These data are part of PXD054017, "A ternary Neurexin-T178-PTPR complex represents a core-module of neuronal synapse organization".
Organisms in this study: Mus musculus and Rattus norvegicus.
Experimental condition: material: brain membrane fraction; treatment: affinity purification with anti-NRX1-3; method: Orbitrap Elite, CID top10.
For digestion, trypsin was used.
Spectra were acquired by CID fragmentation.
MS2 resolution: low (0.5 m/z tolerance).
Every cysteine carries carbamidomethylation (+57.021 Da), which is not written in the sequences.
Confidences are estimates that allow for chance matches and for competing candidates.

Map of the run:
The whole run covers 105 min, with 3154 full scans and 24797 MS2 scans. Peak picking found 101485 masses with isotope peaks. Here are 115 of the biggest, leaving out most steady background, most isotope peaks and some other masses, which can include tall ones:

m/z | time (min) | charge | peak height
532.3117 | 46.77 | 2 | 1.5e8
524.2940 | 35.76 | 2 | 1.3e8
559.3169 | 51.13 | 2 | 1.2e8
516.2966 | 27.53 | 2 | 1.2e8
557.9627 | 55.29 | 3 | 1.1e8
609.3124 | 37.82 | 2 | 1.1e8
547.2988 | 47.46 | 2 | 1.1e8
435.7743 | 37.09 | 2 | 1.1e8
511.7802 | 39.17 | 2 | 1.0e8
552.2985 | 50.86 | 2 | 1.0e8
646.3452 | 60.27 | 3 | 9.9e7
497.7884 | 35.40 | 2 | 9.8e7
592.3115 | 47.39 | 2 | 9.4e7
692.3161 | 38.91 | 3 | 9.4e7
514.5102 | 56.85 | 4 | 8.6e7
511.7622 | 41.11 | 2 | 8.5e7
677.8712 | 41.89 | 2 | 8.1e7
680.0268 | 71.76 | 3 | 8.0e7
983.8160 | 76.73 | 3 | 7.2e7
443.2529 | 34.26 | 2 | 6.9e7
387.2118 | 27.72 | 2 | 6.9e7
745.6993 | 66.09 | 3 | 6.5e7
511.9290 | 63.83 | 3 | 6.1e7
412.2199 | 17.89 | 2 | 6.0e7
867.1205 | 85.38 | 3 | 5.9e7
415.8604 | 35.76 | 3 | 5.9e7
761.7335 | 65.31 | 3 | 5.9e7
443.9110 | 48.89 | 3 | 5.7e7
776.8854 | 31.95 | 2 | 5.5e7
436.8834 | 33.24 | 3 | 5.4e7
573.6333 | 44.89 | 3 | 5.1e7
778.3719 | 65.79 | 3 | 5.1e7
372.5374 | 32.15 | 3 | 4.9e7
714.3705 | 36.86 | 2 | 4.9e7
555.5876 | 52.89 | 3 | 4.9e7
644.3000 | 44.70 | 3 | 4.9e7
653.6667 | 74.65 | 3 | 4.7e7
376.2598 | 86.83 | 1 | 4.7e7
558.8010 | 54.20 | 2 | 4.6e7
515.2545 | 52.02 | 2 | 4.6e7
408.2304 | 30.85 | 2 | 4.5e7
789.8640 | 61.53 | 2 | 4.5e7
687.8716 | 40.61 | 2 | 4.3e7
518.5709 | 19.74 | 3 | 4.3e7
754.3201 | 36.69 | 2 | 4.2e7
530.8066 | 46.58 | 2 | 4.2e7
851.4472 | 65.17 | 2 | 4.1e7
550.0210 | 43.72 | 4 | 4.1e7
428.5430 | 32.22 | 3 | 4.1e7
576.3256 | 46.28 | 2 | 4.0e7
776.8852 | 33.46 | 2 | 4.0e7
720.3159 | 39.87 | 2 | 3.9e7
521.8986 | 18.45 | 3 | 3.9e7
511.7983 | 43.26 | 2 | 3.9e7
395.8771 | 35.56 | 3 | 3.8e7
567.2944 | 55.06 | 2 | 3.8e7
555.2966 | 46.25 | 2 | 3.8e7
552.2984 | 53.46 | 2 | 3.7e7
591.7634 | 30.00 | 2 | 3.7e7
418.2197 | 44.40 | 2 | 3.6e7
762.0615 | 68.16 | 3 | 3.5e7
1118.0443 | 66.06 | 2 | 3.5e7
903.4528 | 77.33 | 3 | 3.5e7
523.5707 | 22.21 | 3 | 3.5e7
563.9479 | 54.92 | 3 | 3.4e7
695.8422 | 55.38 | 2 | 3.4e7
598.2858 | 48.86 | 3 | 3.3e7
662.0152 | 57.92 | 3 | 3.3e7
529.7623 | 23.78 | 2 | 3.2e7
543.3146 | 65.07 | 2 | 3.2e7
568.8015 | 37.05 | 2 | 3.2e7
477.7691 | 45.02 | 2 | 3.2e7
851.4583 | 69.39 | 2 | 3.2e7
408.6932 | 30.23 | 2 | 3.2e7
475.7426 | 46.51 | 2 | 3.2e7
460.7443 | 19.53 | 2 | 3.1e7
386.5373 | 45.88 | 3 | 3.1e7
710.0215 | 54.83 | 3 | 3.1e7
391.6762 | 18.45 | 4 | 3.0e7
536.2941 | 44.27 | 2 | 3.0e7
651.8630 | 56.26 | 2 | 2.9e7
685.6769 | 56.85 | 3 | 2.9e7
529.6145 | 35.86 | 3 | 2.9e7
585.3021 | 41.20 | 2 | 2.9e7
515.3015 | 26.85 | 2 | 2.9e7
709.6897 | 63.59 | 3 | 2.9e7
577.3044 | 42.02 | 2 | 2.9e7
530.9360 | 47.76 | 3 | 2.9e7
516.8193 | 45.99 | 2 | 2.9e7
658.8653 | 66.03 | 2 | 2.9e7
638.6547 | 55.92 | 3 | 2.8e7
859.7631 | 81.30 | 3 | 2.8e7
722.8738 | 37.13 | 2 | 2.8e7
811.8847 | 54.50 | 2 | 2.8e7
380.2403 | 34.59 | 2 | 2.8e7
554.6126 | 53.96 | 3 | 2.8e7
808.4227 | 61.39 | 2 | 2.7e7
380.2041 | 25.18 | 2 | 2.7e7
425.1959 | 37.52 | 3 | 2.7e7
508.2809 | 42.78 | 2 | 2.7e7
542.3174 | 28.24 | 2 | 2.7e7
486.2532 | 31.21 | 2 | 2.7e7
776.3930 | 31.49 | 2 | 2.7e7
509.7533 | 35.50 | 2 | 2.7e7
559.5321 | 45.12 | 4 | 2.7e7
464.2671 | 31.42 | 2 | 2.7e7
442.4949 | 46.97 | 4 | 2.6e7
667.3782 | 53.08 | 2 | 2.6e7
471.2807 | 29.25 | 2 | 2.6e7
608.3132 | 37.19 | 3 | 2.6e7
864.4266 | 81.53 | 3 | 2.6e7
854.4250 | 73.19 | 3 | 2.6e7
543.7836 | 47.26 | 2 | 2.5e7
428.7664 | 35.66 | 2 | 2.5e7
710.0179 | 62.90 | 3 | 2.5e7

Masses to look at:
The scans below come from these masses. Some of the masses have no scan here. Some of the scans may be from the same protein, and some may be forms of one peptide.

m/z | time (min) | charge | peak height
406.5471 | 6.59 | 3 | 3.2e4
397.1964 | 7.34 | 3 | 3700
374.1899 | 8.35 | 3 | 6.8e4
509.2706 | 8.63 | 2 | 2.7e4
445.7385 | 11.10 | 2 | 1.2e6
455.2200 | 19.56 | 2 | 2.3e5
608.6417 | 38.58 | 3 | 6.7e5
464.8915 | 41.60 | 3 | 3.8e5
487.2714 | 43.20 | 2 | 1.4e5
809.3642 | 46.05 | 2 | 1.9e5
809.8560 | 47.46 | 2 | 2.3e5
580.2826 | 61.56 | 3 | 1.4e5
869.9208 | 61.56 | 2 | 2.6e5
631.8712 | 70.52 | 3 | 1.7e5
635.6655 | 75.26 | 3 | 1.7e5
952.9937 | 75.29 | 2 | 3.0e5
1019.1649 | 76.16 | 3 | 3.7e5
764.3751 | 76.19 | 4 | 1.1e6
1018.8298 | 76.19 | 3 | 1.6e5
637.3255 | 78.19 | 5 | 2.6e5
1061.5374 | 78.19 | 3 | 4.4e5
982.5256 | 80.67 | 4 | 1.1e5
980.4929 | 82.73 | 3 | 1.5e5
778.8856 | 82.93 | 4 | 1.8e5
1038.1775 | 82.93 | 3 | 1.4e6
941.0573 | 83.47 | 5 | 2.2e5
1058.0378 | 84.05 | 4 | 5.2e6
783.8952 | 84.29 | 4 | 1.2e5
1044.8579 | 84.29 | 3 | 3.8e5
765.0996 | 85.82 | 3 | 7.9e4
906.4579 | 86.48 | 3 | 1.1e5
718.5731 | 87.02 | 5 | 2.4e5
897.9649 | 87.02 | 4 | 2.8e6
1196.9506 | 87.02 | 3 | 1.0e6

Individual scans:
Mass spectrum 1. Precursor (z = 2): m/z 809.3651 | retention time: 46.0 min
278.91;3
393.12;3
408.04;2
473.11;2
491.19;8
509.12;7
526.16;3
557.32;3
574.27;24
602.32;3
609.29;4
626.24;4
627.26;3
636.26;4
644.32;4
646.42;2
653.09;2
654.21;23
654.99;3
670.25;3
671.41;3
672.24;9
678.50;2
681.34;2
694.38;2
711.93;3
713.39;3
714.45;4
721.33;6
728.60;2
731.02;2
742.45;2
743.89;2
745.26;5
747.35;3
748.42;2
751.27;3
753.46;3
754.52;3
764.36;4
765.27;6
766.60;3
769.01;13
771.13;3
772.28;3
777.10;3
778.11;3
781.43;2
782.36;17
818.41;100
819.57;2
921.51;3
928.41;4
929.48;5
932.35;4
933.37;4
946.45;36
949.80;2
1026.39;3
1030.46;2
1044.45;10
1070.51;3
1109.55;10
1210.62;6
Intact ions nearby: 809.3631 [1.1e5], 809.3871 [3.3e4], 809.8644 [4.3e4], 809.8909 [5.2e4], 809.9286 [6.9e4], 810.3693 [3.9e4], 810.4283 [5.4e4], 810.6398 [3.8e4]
Suggested sequence: DYETYQPFPNSTR, high, 99%
From: Catenin delta-2 (Ctnnd2, O35927)
Peak labels: y5 at 574.27 | y6 at 721.33 | y7 at 818.41 | y8 at 946.45 | y9 at 1109.55 | y10 at 1210.62 | b3 at 408.04 | b4 at 509.12 | b5 at 672.24 | b8 at 1044.45 | y5-17 at 557.32 | y8-18 at 928.41 | y8-17 at 929.48 | b4-18 at 491.19 | b5-18 at 654.21 | b6-18 at 782.36 | b8-18 at 1026.39 | a5 at 644.32 | y7 isotope at 819.57

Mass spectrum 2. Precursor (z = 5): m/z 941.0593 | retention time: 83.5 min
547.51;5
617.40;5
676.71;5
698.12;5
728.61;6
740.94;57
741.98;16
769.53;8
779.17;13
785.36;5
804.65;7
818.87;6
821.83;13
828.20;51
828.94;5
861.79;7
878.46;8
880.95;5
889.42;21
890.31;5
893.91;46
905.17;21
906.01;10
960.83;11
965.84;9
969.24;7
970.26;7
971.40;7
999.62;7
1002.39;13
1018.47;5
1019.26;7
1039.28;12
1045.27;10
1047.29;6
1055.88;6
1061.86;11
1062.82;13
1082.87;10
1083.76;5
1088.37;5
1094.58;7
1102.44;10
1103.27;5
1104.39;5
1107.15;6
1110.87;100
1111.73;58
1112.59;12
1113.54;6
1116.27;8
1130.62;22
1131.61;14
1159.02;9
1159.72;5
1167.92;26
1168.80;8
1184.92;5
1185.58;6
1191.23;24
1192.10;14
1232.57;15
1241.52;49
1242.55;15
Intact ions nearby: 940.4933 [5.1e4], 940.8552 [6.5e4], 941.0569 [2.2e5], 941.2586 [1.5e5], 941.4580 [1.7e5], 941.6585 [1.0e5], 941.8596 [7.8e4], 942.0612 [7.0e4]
Suggested sequence: EFGWRDPELPEVIQMLQHQFPSVQSNAAAYLQHLCFGDNK picked at isotope +1, low, 50%; EFGWRDPELPEVIQMLQHQFPSVQSNAAAYLQHLCFGDN(+0.98)K, very low, 30%
From: Catenin delta-2 (Ctnnd2, O35927), if the peptide is right
Peak labels for the leading candidate: y16^2 at 905.17 | y20^2 at 1110.87 | y20^3 at 740.94 | y26^3 at 1002.39 | y28^3 at 1082.87 | y31^3 at 1191.23 | b9 at 1130.62 | b19^2 at 1167.92 | b20^2 at 1241.52 | b20^3 at 828.20 | b22^3 at 889.42 | b9 isotope at 1131.61

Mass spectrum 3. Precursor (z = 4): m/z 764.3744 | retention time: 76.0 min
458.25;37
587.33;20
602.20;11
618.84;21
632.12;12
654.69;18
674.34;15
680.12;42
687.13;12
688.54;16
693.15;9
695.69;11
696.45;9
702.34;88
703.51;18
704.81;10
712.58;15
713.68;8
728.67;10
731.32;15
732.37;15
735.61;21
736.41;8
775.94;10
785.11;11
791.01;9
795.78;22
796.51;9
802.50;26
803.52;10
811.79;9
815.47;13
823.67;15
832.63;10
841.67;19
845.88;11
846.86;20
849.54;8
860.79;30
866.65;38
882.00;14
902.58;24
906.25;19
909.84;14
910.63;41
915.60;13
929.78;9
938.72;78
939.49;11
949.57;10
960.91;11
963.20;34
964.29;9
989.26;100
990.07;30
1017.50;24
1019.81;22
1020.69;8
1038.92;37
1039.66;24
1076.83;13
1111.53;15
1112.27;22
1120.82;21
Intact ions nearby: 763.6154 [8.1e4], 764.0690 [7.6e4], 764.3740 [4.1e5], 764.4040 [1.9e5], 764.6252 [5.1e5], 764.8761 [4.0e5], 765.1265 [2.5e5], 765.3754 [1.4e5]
Suggested sequence: KYPNKYESIIATLCENLDSLDEPDAR, high, 99%
From: AP-2 complex subunit beta (Ap2b1, Q9DBG3)
Peak labels: y4 at 458.25 | y5 at 587.33 | y6 at 702.34 | y7 at 815.47 | y8 at 902.58 | y9 at 1017.50 | b10^2 at 618.84 | b14^2 at 841.67 | b15^2 at 906.25 | b16^2 at 963.20 | b17^2 at 1019.81 | b17^3 at 680.12 | b19^2 at 1120.82 | b22^3 at 866.65 | y6 isotope at 703.51

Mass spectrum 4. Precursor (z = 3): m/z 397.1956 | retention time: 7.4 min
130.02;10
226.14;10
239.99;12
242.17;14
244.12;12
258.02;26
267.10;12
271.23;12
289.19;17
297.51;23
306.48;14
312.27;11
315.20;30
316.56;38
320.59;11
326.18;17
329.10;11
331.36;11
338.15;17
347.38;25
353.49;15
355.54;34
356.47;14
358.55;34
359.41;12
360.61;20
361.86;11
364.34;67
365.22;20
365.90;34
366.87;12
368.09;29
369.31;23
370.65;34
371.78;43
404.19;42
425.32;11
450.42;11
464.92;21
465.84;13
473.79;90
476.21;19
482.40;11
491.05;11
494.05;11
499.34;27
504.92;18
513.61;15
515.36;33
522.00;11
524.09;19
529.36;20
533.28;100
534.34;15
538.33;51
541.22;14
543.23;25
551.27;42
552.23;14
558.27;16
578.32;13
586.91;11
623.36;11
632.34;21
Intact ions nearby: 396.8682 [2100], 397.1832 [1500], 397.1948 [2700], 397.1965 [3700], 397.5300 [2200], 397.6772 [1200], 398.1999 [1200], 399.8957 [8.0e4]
Suggested sequence: NEKGEVEQEK, high, 99%
From: Plasma membrane calcium-transporting ATPase 4 (Atp2b4, Q6Q477)
Peak labels: y3 at 404.19 | y4 at 533.28 | y5 at 632.34 | y8^2 at 473.79 | y9^2 at 538.33 | b2 at 244.12 | b5 at 558.27 | y5^2 or y8^3 at 316.56 | y4 isotope at 534.34

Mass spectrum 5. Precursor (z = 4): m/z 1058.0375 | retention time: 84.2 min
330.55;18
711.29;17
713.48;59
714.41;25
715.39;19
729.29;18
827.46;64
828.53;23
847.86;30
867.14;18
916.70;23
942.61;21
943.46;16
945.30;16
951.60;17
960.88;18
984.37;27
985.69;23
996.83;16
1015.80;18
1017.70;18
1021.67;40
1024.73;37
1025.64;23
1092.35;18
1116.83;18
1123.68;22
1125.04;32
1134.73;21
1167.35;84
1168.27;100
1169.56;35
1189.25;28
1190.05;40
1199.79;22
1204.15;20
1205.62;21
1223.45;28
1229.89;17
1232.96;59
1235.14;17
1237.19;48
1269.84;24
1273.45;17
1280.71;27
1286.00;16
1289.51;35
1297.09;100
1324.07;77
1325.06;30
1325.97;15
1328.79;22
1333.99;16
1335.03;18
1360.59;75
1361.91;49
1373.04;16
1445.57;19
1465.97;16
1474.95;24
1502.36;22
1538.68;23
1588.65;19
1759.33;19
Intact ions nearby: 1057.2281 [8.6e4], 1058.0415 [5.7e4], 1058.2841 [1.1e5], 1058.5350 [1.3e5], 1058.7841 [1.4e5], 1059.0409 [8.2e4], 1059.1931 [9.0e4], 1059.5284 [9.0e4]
Suggested sequence: DLIADSNPMVVANAVAALSEISESHPN(+0.98)SNLLDLNPQNINK, very low, 25%; DLIADSNPMVVANAVAALSEISESHPNSN(+0.98)LLDLNPQNINK, very low, 25%; DLIADSNPMVVANAVAALSEISESHPNSNLLDLN(+0.98)PQNINK, very low, 15%; DLIADSNPMVVANAVAALSEISESHPNSNLLDLNPQN(+0.98)INK, very low, 10%
From: AP-2 complex subunit beta (Ap2b1, Q9DBG3), if the peptide is right
Peak labels for the leading candidate: y6 at 713.48 | y7 at 827.46 | y15^2 at 847.86 | y16^2 at 916.70 | y18^2 at 1024.73 | y20^2 at 1125.04 | y21^2 at 1189.25 | y22^2 at 1232.96 | y23^2 at 1289.51 | y25^2 at 1360.59 | y27^2 at 1445.57 | y28^2 at 1502.36 | y37^3 at 1297.09 | b7 at 729.29 | b24^2 at 1199.79 | b29^2 at 1474.95 | b34^2 at 1759.33 | b7-18 at 711.29 | y6 isotope at 714.41 | y7 isotope at 828.53

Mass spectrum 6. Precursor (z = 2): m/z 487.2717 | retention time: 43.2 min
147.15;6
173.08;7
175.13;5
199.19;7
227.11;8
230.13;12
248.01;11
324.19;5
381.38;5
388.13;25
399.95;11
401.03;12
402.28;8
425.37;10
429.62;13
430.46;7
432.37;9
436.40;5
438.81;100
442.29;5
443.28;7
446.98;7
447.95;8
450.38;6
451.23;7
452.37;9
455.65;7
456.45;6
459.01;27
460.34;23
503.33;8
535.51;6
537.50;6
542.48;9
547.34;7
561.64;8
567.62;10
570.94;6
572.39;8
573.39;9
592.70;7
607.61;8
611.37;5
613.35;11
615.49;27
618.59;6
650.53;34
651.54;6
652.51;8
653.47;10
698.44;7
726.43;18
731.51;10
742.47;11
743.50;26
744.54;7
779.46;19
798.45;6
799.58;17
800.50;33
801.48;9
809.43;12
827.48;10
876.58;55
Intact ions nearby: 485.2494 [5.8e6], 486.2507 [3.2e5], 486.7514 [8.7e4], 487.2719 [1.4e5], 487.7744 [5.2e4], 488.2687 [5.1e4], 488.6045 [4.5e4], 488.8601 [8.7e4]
Suggested sequence: PPEFAALTK, high, 99%
From: Liprin-alpha-2 (Ppfia2, Q8BSS9)
Peak labels: y1 at 147.15 | y4 at 432.37 | y5 at 503.33 | y6 at 650.53 | y7 at 779.46 | y8 at 876.58 | y8^2 at 438.81 | b3 at 324.19 | b6 at 613.35 | b7 at 726.43 | b8 at 827.48 | y2-18 at 230.13 | b8-18 at 809.43 | a4 at 443.28 | a7 at 698.44 | y6 isotope at 651.54

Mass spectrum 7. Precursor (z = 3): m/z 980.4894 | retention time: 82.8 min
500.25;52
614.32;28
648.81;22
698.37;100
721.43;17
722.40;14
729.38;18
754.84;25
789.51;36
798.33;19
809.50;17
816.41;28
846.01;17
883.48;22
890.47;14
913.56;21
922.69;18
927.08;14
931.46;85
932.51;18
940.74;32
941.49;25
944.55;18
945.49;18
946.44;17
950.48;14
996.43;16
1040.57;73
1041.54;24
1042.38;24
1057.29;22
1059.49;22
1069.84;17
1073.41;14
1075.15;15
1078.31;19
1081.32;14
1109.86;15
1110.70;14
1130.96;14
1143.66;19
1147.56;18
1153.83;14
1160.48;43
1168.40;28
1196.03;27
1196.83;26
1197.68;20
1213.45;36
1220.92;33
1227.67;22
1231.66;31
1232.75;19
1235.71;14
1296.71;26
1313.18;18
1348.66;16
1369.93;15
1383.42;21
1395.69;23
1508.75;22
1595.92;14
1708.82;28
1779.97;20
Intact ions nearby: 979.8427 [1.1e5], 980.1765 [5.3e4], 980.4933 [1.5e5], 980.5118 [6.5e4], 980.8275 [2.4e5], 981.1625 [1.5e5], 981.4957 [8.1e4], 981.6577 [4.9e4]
Suggested sequence: KPS(+27.99)ETQELVQQVLSLATQDSDNPDLR, low, 55%; KPSET(+27.99)QELVQQVLSLATQDSDNPDLR, very low, 15%
From: AP-2 complex subunit beta (Ap2b1, Q9DBG3), if the peptide is right
Peak labels for the leading candidate: y4 at 500.25 | y5 at 614.32 | y6 at 729.38 | y7 at 816.41 | y8 at 931.46 | y9 at 1059.49 | y10 at 1160.48 | y11 at 1231.66 | y17^2 at 950.48 | y22^2 at 1235.71 | b8 at 941.49 | b9 at 1040.57 | b11 at 1296.71 | b11^2 at 648.81 | b12 at 1395.69 | b12^2 at 698.37 | b13 at 1508.75 | b13^2 at 754.84 | b14 at 1595.92 | b15 at 1708.82 | b16 at 1779.97 | b16^2 at 890.47 | b17^2 at 940.74 | b22^2 at 1220.92 | b25^2 at 1383.42 | y24-18^2 at 1348.66 | b14-18^2 at 789.51 | b15-18^2 at 846.01 | b14^2 or y7-18 at 798.33 | y8 isotope at 932.51 | b9 isotope at 1041.54 | y11 isotope at 1232.75

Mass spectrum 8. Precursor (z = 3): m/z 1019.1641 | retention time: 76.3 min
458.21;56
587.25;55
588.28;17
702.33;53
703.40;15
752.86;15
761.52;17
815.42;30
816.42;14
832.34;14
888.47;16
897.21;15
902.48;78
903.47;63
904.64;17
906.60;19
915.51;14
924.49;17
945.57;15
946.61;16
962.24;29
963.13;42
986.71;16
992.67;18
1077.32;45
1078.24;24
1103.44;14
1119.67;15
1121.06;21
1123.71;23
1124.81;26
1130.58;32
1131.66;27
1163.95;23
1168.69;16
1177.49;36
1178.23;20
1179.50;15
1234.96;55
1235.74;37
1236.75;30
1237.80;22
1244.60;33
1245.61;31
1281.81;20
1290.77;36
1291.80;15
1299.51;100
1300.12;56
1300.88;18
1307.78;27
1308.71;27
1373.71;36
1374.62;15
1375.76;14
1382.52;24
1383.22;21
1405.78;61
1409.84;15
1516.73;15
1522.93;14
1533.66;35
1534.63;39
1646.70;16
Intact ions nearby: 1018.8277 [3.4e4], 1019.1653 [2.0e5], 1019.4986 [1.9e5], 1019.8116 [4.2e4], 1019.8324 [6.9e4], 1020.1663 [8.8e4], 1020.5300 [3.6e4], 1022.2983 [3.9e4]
Suggested sequence: KYPN(+0.98)KYESIIATLCENLDSLDEPDAR, low, 45%; KYPNKYESIIATLCEN(+0.98)LDSLDEPDAR, very low, 30%
From: AP-2 complex subunit beta (Ap2b1, Q9DBG3), if the peptide is right
Peak labels for the leading candidate: y4 at 458.21 | y5 at 587.25 | y6 at 702.33 | y7 at 815.42 | y8 at 902.48 | y10 at 1130.58 | y11 at 1244.60 | y12 at 1373.71 | y13 at 1533.66 | y14 at 1646.70 | b7 at 924.49 | b12 at 1409.84 | b13 at 1522.93 | b15^2 at 906.60 | b18^2 at 1077.32 | b19^2 at 1121.06 | b20^2 at 1177.49 | b21^2 at 1234.96 | b22^2 at 1299.51 | b24^2 at 1405.78 | b20-18^2 at 1168.69 | b22-18^2 or b11-18 at 1290.77 | y5 isotope at 588.28 | y6 isotope at 703.40 | y7 isotope at 816.42 | y10 isotope at 1131.66 | y11 isotope at 1245.61 | y12 isotope at 1374.62 | y13 isotope at 1534.63

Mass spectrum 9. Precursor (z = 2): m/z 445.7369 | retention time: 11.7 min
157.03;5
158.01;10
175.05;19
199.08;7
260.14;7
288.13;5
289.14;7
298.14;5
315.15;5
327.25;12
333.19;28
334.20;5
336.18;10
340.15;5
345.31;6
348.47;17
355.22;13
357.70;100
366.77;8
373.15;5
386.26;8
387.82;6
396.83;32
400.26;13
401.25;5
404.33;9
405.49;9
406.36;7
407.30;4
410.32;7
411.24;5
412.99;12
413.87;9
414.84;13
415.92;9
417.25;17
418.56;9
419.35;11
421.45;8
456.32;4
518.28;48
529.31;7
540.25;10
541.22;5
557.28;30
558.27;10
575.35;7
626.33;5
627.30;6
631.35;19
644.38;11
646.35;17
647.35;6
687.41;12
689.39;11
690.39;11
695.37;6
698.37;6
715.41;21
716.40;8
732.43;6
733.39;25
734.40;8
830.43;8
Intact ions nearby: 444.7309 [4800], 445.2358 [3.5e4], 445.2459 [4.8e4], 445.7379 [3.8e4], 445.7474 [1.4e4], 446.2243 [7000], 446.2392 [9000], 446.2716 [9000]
Suggested sequence: no peptide assigned

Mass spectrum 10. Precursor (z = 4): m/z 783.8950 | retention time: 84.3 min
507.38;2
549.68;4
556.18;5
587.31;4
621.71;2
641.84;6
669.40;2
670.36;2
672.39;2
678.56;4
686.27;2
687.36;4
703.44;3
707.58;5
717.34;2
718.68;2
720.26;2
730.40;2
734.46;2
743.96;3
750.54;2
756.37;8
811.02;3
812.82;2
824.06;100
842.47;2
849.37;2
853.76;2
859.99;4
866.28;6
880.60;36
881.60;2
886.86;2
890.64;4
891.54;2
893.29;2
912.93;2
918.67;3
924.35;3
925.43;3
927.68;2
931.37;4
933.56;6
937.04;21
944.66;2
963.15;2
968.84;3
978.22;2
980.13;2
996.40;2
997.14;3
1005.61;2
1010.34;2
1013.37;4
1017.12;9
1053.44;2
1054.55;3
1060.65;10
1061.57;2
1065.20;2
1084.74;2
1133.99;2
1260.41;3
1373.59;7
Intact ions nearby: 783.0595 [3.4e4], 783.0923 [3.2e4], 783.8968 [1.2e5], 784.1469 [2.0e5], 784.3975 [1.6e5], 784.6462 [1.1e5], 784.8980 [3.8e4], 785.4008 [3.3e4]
Suggested sequence: NNIDVFYFSCLIPLNVLFVEDGKMER, fairly high, 90%
From: AP-2 complex subunit beta (Ap2b1, Q9DBG3)
Peak labels: y14^2 at 824.06 | y15^2 at 880.60 | y16^2 at 937.04 | y17^2 at 1017.12 | y18^2 at 1060.65 | y19^2 at 1133.99 | y19^3 at 756.37 | b5 at 556.18 | b7 at 866.28 | b8 at 1013.37 | b10 at 1260.41 | b11 at 1373.59 | b8-17 at 996.40

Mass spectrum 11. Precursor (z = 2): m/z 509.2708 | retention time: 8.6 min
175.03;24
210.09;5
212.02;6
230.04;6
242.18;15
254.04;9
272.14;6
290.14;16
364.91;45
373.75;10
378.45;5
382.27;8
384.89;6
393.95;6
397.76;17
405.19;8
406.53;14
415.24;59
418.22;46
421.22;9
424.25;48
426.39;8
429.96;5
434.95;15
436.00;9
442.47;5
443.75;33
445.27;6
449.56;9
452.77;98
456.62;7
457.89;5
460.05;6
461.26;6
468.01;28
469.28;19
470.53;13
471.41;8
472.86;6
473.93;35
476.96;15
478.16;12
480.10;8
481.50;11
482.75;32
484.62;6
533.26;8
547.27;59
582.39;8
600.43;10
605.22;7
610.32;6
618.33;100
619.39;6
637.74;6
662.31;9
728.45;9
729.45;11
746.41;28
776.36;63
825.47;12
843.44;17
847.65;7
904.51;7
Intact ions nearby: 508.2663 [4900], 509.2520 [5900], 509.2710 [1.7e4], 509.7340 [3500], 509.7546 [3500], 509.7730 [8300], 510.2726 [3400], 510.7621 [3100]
Suggested sequence: LGTQAEKDR, high, 99%
From: Liprin-alpha-2 (Ppfia2, Q8BSS9) (or a close relative)
Peak labels: y1 at 175.03 | y2 at 290.14 | y3 at 418.22 | y4 at 547.27 | y5 at 618.33 | y6 at 746.41 | y6^2 at 373.75 | y7^2 at 424.25 | y8 at 904.51 | y8^2 at 452.77 | b7 at 728.45 | b8 at 843.44 | b4-18 at 382.27 | b8-18 at 825.47 | b7^2 or y6-18^2 at 364.91 | y5 isotope at 619.39

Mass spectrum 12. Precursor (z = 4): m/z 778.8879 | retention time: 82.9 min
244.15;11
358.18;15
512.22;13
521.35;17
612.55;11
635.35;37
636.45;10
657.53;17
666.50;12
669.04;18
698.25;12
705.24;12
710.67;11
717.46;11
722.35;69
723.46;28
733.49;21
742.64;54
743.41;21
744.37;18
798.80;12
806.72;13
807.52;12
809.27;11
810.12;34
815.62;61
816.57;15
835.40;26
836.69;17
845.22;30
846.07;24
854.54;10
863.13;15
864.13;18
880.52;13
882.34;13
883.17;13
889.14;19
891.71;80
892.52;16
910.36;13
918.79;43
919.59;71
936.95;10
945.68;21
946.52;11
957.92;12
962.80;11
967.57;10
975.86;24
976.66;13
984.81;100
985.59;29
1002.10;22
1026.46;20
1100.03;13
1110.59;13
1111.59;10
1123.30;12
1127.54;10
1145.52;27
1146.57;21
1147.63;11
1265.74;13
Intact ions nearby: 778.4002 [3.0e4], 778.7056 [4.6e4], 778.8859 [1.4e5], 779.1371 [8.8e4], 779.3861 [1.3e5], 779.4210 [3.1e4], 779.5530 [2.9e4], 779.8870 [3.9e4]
Suggested sequence: LLTALNECTEWGQIFILDCLSNYNPK, high, 99%
From: AP-2 complex subunit beta (Ap2b1, Q9DBG3)
Peak labels: y2 at 244.15 | y3 at 358.18 | y4 at 521.35 | y5 at 635.35 | y6 at 722.35 | y7 at 835.40 | y9 at 1110.59 | y10^2 at 612.55 | y11^2 at 669.04 | y12^2 at 742.64 | y13^2 at 798.80 | y14^2 at 863.13 | y15^2 at 891.71 | y16^2 at 984.81 | y18^2 at 1100.03 | b5 at 512.22 | b10 at 1145.52 | b14^2 at 815.62 | b15^2 at 889.14 | b16^2 at 945.68 | b17^2 at 1002.10 | y6-17 at 705.24 | b10-18 at 1127.54 | y5 isotope at 636.45 | y6 isotope at 723.46 | y9 isotope at 1111.59 | b10 isotope at 1146.57

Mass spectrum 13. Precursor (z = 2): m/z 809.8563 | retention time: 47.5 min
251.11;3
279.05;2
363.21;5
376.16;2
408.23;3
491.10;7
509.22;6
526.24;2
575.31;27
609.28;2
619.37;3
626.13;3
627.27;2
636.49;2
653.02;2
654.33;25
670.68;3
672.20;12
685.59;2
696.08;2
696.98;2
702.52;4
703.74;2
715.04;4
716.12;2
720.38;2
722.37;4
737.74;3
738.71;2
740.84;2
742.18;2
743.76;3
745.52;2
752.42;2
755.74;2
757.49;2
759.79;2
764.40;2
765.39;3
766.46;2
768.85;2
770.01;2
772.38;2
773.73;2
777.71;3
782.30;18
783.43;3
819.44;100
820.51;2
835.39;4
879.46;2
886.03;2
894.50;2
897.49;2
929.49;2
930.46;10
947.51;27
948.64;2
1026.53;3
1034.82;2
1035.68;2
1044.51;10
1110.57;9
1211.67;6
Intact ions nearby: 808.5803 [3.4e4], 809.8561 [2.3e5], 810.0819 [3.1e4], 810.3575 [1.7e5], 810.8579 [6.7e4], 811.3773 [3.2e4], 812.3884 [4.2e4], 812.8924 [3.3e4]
Compared with scan 1, the neutral mass is about 0.98 Da heavier. Recurring here: scan 1's b3, b4, b5 and b8.
Suggested sequence: DYETYQPFPN(+0.98)STR, high, 98%
From: Catenin delta-2 (Ctnnd2, O35927)
Peak labels: y3 at 363.21 | y5 at 575.31 | y6 at 722.37 | y7 at 819.44 | y8 at 947.51 | y9 at 1110.57 | y10 at 1211.67 | y12^2 at 752.42 | b2 at 279.05 | b3 at 408.23 | b4 at 509.22 | b5 at 672.20 | b8 at 1044.51 | y8-18 at 929.49 | y8-17 at 930.46 | b5-18 at 654.33 | b6-18 at 782.30 | b7-18 at 879.46 | b8-18 at 1026.53 | a2 at 251.11 | y7 isotope at 820.51 | y8 isotope at 948.64

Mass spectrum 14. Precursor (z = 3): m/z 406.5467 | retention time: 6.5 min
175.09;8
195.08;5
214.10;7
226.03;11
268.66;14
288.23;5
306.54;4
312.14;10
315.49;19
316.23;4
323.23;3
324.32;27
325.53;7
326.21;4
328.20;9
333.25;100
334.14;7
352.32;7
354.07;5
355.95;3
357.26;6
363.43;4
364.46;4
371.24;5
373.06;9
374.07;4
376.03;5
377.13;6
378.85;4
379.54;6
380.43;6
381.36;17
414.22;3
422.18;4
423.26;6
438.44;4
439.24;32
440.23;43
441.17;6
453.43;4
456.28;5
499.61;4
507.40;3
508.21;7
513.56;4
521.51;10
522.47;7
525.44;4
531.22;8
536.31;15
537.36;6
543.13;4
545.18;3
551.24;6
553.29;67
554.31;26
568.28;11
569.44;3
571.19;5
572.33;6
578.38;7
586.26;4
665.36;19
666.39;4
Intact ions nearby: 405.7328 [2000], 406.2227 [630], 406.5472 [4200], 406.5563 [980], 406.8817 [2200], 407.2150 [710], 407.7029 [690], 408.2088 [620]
Suggested sequence: RGPQNPQQHR, high, 99%
From: Transmembrane protein 94 (Tmem94, Q7TSH8)
Peak labels: y1 at 175.09 | y2 at 312.14 | y3 at 440.23 | y4 at 568.28 | y5 at 665.36 | y5^2 at 333.25 | y9^2 at 531.22 | b2 at 214.10 | b4 at 439.24 | b5 at 553.29 | y3 isotope at 441.17 | b5 isotope at 554.31 | y4 isotope at 569.44 | y5 isotope at 666.39

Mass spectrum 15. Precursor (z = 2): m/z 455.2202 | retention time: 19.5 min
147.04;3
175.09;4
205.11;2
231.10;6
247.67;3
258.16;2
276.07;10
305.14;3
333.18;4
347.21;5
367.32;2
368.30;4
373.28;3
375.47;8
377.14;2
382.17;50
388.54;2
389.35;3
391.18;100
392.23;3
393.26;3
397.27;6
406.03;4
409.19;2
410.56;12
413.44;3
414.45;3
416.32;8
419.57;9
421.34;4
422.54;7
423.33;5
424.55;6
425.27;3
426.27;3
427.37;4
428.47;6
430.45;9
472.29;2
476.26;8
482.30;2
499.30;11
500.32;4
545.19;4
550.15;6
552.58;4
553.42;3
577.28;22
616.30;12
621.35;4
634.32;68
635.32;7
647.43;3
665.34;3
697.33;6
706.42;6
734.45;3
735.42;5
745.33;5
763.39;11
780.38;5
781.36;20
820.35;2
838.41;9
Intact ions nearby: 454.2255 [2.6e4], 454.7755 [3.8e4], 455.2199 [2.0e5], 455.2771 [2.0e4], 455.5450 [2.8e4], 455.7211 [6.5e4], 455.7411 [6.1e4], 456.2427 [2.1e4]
Suggested sequence: AGFGTEAEK, high, 99%
From: Serine/threonine-protein kinase TAO2 (Taok2, Q6ZQ29)
Peak labels: y1 at 147.04 | y3 at 347.21 | y4 at 476.26 | y5 at 577.28 | y6 at 634.32 | y7 at 781.36 | y7^2 at 391.18 | y8 at 838.41 | y8^2 at 419.57 | b4 at 333.18 | y7-18^2 at 382.17 | b6-18 at 545.19 | b8-18 at 745.33 | a4 at 305.14 | b3 or y2 at 276.07 | b7-18 or y6-18 at 616.30 | b8 or y7-18 at 763.39 | y6 isotope at 635.32

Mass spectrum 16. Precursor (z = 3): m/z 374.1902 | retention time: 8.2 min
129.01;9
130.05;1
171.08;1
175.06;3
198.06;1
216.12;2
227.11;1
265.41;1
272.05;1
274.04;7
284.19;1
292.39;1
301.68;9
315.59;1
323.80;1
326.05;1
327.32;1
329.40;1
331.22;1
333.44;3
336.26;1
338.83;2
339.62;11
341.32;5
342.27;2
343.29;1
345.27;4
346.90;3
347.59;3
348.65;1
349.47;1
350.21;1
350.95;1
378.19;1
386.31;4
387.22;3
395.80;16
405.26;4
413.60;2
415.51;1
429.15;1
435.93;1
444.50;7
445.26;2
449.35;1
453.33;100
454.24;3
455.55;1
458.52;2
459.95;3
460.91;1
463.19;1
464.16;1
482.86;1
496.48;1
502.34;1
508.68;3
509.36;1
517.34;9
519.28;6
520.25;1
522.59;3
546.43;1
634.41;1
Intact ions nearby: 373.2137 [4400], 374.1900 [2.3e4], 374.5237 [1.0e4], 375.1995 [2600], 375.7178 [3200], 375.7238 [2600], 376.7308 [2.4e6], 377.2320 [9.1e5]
Suggested sequence: SKDRDNMVR, high, 99%
From: Plasma membrane calcium-transporting ATPase 4 (Atp2b4, Q6Q477)
Peak labels: y1 at 175.06 | y2 at 274.04 | y3 at 405.26 | y4 at 519.28 | y6^2 at 395.80 | y7^2 at 453.33 | y8^2 at 517.34 | b5^2 at 301.68 | y8-17^3 or y8-18^3 at 339.62 | y4 isotope at 520.25

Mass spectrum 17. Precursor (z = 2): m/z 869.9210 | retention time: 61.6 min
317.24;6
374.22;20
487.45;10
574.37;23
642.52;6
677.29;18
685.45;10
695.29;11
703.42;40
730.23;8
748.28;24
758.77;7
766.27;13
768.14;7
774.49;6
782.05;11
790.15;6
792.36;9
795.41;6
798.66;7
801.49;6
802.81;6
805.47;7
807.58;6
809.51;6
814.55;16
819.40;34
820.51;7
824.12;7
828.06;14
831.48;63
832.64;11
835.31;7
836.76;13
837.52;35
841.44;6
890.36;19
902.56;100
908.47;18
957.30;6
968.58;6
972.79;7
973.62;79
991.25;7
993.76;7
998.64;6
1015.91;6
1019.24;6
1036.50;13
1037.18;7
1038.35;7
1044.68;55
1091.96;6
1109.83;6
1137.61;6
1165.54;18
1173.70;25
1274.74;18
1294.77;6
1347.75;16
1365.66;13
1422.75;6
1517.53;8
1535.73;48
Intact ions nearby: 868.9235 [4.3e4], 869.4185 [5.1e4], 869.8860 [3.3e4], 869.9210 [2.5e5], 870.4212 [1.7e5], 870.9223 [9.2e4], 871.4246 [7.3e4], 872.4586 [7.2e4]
Suggested sequence: GFMETEAAAQESLGLGK, high, 99%
From: Liprin-alpha-2 (Ppfia2, Q8BSS9)
Peak labels: y3 at 317.24 | y4 at 374.22 | y6 at 574.37 | y7 at 703.42 | y8 at 831.48 | y9 at 902.56 | y10 at 973.62 | y11 at 1044.68 | y12 at 1173.70 | y13 at 1274.74 | y15^2 at 768.14 | y16^2 at 841.44 | b6 at 695.29 | b7 at 766.27 | b8 at 837.52 | b9 at 908.47 | b10 at 1036.50 | b11 at 1165.54 | b13 at 1365.66 | b14 at 1422.75 | b15 at 1535.73 | y7-18 at 685.45 | y8-17 at 814.55 | b6-18 at 677.29 | b7-18 at 748.28 | b8-18 at 819.40 | b9-18 at 890.36 | b13-18 at 1347.75 | a11 at 1137.61 | y5 or y10^2 at 487.45 | b8-18 isotope at 820.51 | y8 isotope at 832.64

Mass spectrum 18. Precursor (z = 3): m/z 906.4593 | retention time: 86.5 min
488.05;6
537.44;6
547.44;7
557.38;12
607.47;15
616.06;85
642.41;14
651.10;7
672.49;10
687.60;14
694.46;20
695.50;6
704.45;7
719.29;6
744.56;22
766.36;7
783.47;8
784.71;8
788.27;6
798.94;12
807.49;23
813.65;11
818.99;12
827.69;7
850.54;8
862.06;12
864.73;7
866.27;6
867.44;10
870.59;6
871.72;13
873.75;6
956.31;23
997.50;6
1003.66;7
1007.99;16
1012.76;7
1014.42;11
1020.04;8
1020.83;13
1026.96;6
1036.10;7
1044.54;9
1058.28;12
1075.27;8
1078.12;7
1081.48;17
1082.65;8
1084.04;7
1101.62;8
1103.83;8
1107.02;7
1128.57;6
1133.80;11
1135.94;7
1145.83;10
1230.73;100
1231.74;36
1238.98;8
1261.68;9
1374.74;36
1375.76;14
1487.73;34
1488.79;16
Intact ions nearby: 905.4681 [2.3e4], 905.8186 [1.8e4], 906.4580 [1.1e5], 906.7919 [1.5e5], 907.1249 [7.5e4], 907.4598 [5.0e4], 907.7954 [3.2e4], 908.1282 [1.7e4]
Suggested sequence: NN(+0.98)IDVFYFSCLIPLNVLFVEDGK, low, 60%; N(+0.98)NIDVFYFSCLIPLNVLFVEDGK, very low, 35%
From: AP-2 complex subunit beta (Ap2b1, Q9DBG3)
Peak labels for the leading candidate: y5 at 547.44 | y6 at 694.46 | y7 at 807.49 | y10 at 1133.80 | y11 at 1230.73 | y11^2 at 616.06 | y12^2 at 672.49 | y17^2 at 1007.99 | y18^2 at 1081.48 | b5 at 557.38 | b6 at 704.45 | b7 at 867.44 | b8 at 1014.42 | b9 at 1101.62 | b10 at 1261.68 | b11 at 1374.74 | b12 at 1487.73 | b12^2 at 744.56 | b16^2 at 956.31 | b17^2 at 1012.76 | b7-17 at 850.54 | b8-17 at 997.50 | y6 isotope at 695.50 | y11 isotope at 1231.74 | b11 isotope at 1375.76 | b12 isotope at 1488.79

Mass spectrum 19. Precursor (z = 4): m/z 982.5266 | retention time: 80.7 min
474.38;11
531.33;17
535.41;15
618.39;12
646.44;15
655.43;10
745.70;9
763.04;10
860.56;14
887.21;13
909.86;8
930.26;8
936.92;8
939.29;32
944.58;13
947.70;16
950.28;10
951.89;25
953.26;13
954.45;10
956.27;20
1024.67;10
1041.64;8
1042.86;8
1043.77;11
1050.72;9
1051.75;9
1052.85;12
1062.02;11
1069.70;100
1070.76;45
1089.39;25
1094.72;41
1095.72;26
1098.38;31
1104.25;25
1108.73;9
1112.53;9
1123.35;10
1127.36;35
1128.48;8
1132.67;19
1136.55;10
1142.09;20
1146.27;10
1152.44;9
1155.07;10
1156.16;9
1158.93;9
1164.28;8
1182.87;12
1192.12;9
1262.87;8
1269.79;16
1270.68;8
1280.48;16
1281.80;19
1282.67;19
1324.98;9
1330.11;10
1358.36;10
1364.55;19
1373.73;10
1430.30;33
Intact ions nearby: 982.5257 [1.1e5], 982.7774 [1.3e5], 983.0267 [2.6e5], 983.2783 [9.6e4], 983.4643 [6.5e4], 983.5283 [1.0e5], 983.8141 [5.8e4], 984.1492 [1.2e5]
Suggested sequence: NS(+27.99)FGVIPSTPLAIHTPLMPNQSIDVSLPLNTLGPVMK, very low, 10%; (+27.99)-NSFGVIPSTPLAIHTPLMPNQSIDVSLPLNTLGPVMK, very low, 5%; NSFGVIPS(+27.99)TPLAIHTPLMPNQSIDVSLPLNTLGPVMK, very low, 5%; NSFGVIPSTPLAIHTPLMPNQS(+27.99)IDVSLPLNTLGPVMK, very low, 5%
From: AP-2 complex subunit beta (Ap2b1, Q9DBG3), if the peptide is right
Peak labels for the leading candidate: y4 at 474.38 | y5 at 531.33 | y10 at 1069.70 | y10^2 at 535.41 | y12 at 1269.79 | y25^2 at 1358.36 | y31^3 at 1094.72 | y32^3 at 1132.67 | b6 at 646.44 | b18^2 at 953.26 | b24^2 at 1280.48 | b25^2 at 1330.11 | y11 or y22^2 at 1182.87 | y10 isotope at 1070.76 | y12 isotope at 1270.68

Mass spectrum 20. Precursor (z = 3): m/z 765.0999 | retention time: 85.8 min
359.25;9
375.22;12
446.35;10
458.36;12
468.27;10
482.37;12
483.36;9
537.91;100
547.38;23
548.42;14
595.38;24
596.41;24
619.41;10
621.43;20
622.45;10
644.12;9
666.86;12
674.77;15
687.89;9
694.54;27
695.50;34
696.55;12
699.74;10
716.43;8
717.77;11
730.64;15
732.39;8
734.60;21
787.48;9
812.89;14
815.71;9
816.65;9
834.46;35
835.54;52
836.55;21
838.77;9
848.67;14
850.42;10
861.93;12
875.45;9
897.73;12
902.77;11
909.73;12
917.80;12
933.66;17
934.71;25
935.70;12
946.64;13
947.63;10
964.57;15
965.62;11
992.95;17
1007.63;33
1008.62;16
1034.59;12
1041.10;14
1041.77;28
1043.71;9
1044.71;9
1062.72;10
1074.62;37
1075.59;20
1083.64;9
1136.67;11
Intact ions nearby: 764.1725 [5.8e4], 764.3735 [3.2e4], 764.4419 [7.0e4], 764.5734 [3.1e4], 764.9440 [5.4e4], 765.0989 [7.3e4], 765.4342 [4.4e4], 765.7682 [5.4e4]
Suggested sequence: (+27.99)-LAPPLVTLLSGEPEVQYVALR, medium, 80%
From: AP-2 complex subunit beta (Ap2b1, Q9DBG3), if the peptide is right
Peak labels: y3 at 359.25 | y4 at 458.36 | y5 at 621.43 | y7 at 848.67 | y9 at 1074.62 | y9^2 at 537.91 | y14^2 at 787.48 | y19^2 at 1041.10 | b6 at 619.41 | b9 at 946.64 | y6-17 at 732.39 | y5 isotope at 622.45 | b9 isotope at 947.63 | y9 isotope at 1075.59

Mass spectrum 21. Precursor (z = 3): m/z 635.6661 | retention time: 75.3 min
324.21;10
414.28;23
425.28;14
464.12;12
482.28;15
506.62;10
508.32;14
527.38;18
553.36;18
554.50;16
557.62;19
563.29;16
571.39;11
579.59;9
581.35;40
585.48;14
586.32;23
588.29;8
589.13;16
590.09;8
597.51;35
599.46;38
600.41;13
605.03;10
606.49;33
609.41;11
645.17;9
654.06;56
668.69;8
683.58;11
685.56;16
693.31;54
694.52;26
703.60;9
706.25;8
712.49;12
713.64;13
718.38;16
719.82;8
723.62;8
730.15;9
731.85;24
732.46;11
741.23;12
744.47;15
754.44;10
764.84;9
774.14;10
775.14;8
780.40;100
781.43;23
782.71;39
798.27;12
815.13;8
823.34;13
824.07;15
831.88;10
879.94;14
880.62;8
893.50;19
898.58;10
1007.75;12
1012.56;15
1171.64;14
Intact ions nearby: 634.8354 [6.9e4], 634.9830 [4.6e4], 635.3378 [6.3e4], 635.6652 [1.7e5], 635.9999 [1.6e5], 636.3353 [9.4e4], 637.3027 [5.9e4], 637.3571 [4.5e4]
Suggested sequence: ELVTGVLWNLSSCDALK, high, 99%
From: Catenin delta-2 (Ctnnd2, O35927)
Peak labels: y5 at 606.49 | y6 at 693.31 | y7 at 780.40 | y8 at 893.50 | y10^2 at 597.51 | y11^2 at 654.06 | y12^2 at 703.60 | y13^2 at 731.85 | y14^2 at 782.71 | y15^2 at 831.88 | b6 at 599.46 | b7 at 712.49 | b8 at 898.58 | b9 at 1012.56 | b10^2 at 563.29 | b16^2 at 879.94 | b3-18 at 324.21 | b4-18 at 425.28 | b5-18 at 482.28 | b6-18 at 581.35 | a6 at 571.39 | y5-18 or y10-18^2 at 588.29 | b6 isotope at 600.41 | y7 isotope at 781.43

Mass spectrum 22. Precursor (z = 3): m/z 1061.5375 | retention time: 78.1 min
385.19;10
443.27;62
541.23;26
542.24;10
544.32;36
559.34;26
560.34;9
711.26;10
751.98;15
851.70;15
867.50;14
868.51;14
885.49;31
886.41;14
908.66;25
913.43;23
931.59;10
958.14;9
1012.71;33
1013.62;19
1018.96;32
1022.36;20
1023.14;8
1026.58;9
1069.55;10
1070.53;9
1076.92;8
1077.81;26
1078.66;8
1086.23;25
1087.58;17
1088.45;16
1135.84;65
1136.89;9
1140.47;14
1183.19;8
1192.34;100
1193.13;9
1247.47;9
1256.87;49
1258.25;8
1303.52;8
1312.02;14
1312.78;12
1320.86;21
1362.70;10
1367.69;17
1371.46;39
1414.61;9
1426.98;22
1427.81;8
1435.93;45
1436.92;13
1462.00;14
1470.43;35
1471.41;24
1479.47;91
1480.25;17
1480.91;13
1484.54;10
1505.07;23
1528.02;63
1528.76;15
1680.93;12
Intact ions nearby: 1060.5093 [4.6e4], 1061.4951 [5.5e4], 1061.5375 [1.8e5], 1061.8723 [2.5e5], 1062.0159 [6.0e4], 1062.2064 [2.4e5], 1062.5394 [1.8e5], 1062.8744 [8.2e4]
Suggested sequence: KPSETQELVQQVLSLATQDSDNPDLRDR, high, 99%
From: AP-2 complex subunit beta (Ap2b1, Q9DBG3)
Peak labels: y4 at 559.34 | y7 at 885.49 | y7^2 at 443.27 | y9 at 1087.58 | y9^2 at 544.32 | y16^2 at 908.66 | y17^2 at 958.14 | y18^2 at 1022.36 | y19^2 at 1086.23 | y20^2 at 1135.84 | y21^2 at 1192.34 | y22^2 at 1256.87 | y23^2 at 1320.86 | y24^2 at 1371.46 | y25^2 at 1435.93 | y26^2 at 1479.47 | y27^2 at 1528.02 | y27^3 at 1018.96 | b8 at 913.43 | b9 at 1012.71 | b10 at 1140.47 | b12 at 1367.69 | b13 at 1480.91 | b15 at 1680.93 | b27^2 at 1505.07 | y9-18 at 1069.55 | y12-17 at 1414.61 | y19-18^2 at 1076.92 | y21-18^2 at 1183.19 | y26-18^2 at 1470.43 | y7-18 or b16-18^2 at 867.50 | y4 isotope at 560.34 | y7 isotope at 886.41 | b9 isotope at 1013.62

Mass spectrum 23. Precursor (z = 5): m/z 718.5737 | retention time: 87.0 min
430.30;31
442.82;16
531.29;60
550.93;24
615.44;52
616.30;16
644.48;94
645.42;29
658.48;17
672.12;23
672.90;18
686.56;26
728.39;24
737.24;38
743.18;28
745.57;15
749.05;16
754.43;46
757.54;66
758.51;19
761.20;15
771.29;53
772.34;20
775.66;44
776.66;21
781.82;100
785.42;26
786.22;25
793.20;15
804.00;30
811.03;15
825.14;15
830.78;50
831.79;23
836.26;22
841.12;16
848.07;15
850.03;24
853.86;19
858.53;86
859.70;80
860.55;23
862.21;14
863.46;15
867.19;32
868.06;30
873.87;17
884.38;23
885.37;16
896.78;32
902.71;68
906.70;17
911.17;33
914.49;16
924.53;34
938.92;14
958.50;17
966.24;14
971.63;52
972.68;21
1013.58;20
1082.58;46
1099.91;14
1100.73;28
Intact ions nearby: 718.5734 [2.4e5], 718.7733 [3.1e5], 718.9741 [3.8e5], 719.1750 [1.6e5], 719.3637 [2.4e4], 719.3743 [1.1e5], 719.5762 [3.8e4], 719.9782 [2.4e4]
Suggested sequence: IDNADELLESFLEGFHDESTQVQLTLLTAIVK, fairly high, 90%
From: AP-2 complex subunit beta (Ap2b1, Q9DBG3)
Peak labels: y4 at 430.30 | y5 at 531.29 | y6 at 644.48 | y7 at 757.54 | y8 at 858.53 | y9 at 971.63 | y22^3 at 830.78 | y24^3 at 902.71 | b7 at 771.29 | b8 at 884.38 | y6 isotope at 645.42 | y7 isotope at 758.51 | b7 isotope at 772.34 | b8 isotope at 885.37 | y9 isotope at 972.68

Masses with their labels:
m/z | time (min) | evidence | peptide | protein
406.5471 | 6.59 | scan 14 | RGPQNPQQHR | Tmem94
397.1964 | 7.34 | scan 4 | NEKGEVEQEK | Atp2b4
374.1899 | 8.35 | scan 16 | SKDRDNMVR | Atp2b4
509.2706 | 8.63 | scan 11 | LGTQAEKDR | Ppfia2 (or a close relative)
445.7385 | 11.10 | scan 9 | unlabelled | -
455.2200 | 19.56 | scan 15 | AGFGTEAEK | Taok2
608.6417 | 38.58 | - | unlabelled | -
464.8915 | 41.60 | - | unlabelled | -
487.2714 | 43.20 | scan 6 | PPEFAALTK | Ppfia2
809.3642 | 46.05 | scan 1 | DYETYQPFPNSTR | Ctnnd2
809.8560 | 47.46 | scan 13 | DYETYQPFPN(+0.98)STR | Ctnnd2
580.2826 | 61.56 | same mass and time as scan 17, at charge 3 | GFMETEAAAQESLGLGK | Ppfia2
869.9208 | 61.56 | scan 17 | GFMETEAAAQESLGLGK | Ppfia2
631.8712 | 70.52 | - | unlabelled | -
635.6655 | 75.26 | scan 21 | ELVTGVLWNLSSCDALK | Ctnnd2
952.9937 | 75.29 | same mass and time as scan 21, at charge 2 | ELVTGVLWNLSSCDALK | Ctnnd2
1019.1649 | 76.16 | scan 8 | KYPN(+0.98)KYESIIATLCENLDSLDEPDAR (only a guess) | Ap2b1, if the peptide is right
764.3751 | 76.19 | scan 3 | KYPNKYESIIATLCENLDSLDEPDAR | Ap2b1
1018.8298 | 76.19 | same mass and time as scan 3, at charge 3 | KYPNKYESIIATLCENLDSLDEPDAR | Ap2b1
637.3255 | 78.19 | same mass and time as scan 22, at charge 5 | KPSETQELVQQVLSLATQDSDNPDLRDR | Ap2b1
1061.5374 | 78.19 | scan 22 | KPSETQELVQQVLSLATQDSDNPDLRDR | Ap2b1
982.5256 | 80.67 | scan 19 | NS(+27.99)FGVIPSTPLAIHTPLMPNQSIDVSLPLNTLGPVMK (only a guess) | Ap2b1, if the peptide is right
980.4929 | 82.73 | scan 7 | KPS(+27.99)ETQELVQQVLSLATQDSDNPDLR (uncertain) | Ap2b1, if the peptide is right
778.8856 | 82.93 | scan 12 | LLTALNECTEWGQIFILDCLSNYNPK | Ap2b1
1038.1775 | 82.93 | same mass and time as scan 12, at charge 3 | LLTALNECTEWGQIFILDCLSNYNPK | Ap2b1
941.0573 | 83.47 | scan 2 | EFGWRDPELPEVIQMLQHQFPSVQSNAAAYLQHLCFGDNK picked at isotope +1 (uncertain) | Ctnnd2, if the peptide is right
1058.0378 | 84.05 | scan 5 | DLIADSNPMVVANAVAALSEISESHPN(+0.98)SNLLDLNPQNINK (only a guess) | Ap2b1, if the peptide is right
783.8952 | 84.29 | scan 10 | NNIDVFYFSCLIPLNVLFVEDGKMER | Ap2b1
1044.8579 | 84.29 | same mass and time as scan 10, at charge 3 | NNIDVFYFSCLIPLNVLFVEDGKMER | Ap2b1
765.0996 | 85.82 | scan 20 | (+27.99)-LAPPLVTLLSGEPEVQYVALR (uncertain) | Ap2b1, if the peptide is right
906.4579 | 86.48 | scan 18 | NN(+0.98)IDVFYFSCLIPLNVLFVEDGK (site uncertain) | Ap2b1
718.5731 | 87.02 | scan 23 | IDNADELLESFLEGFHDESTQVQLTLLTAIVK | Ap2b1
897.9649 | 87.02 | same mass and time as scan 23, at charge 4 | IDNADELLESFLEGFHDESTQVQLTLLTAIVK | Ap2b1
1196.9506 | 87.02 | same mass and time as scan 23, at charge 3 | IDNADELLESFLEGFHDESTQVQLTLLTAIVK | Ap2b1

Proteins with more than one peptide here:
- Scans 1, 13 and 21: 2 peptides of Catenin delta-2 (Ctnnd2, O35927). These scans cover residues 652-668 and 1175-1187 of its 1247 residues. Scan 2 may belong here too.
- Scans 3, 10, 12, 18, 22 and 23: 6 peptides of AP-2 complex subunit beta (Ap2b1, Q9DBG3). These scans cover residues 207-232, 420-445, 459-490, 495-522 and 809-834 of its 937 residues. Scans 5, 7, 8, 19 and 20 may belong here too.
- Scans 4 and 16: 2 peptides of Plasma membrane calcium-transporting ATPase 4 (Atp2b4, Q6Q477). These scans cover residues 617-625 and 734-743 of its 1205 residues.
- Scans 6, 11 and 17: 3 peptides of Liprin-alpha-2 (Ppfia2, Q8BSS9). These scans cover residues 100-108 and 851-876 of its 1257 residues. 1 of the peptides could also come from a close relative.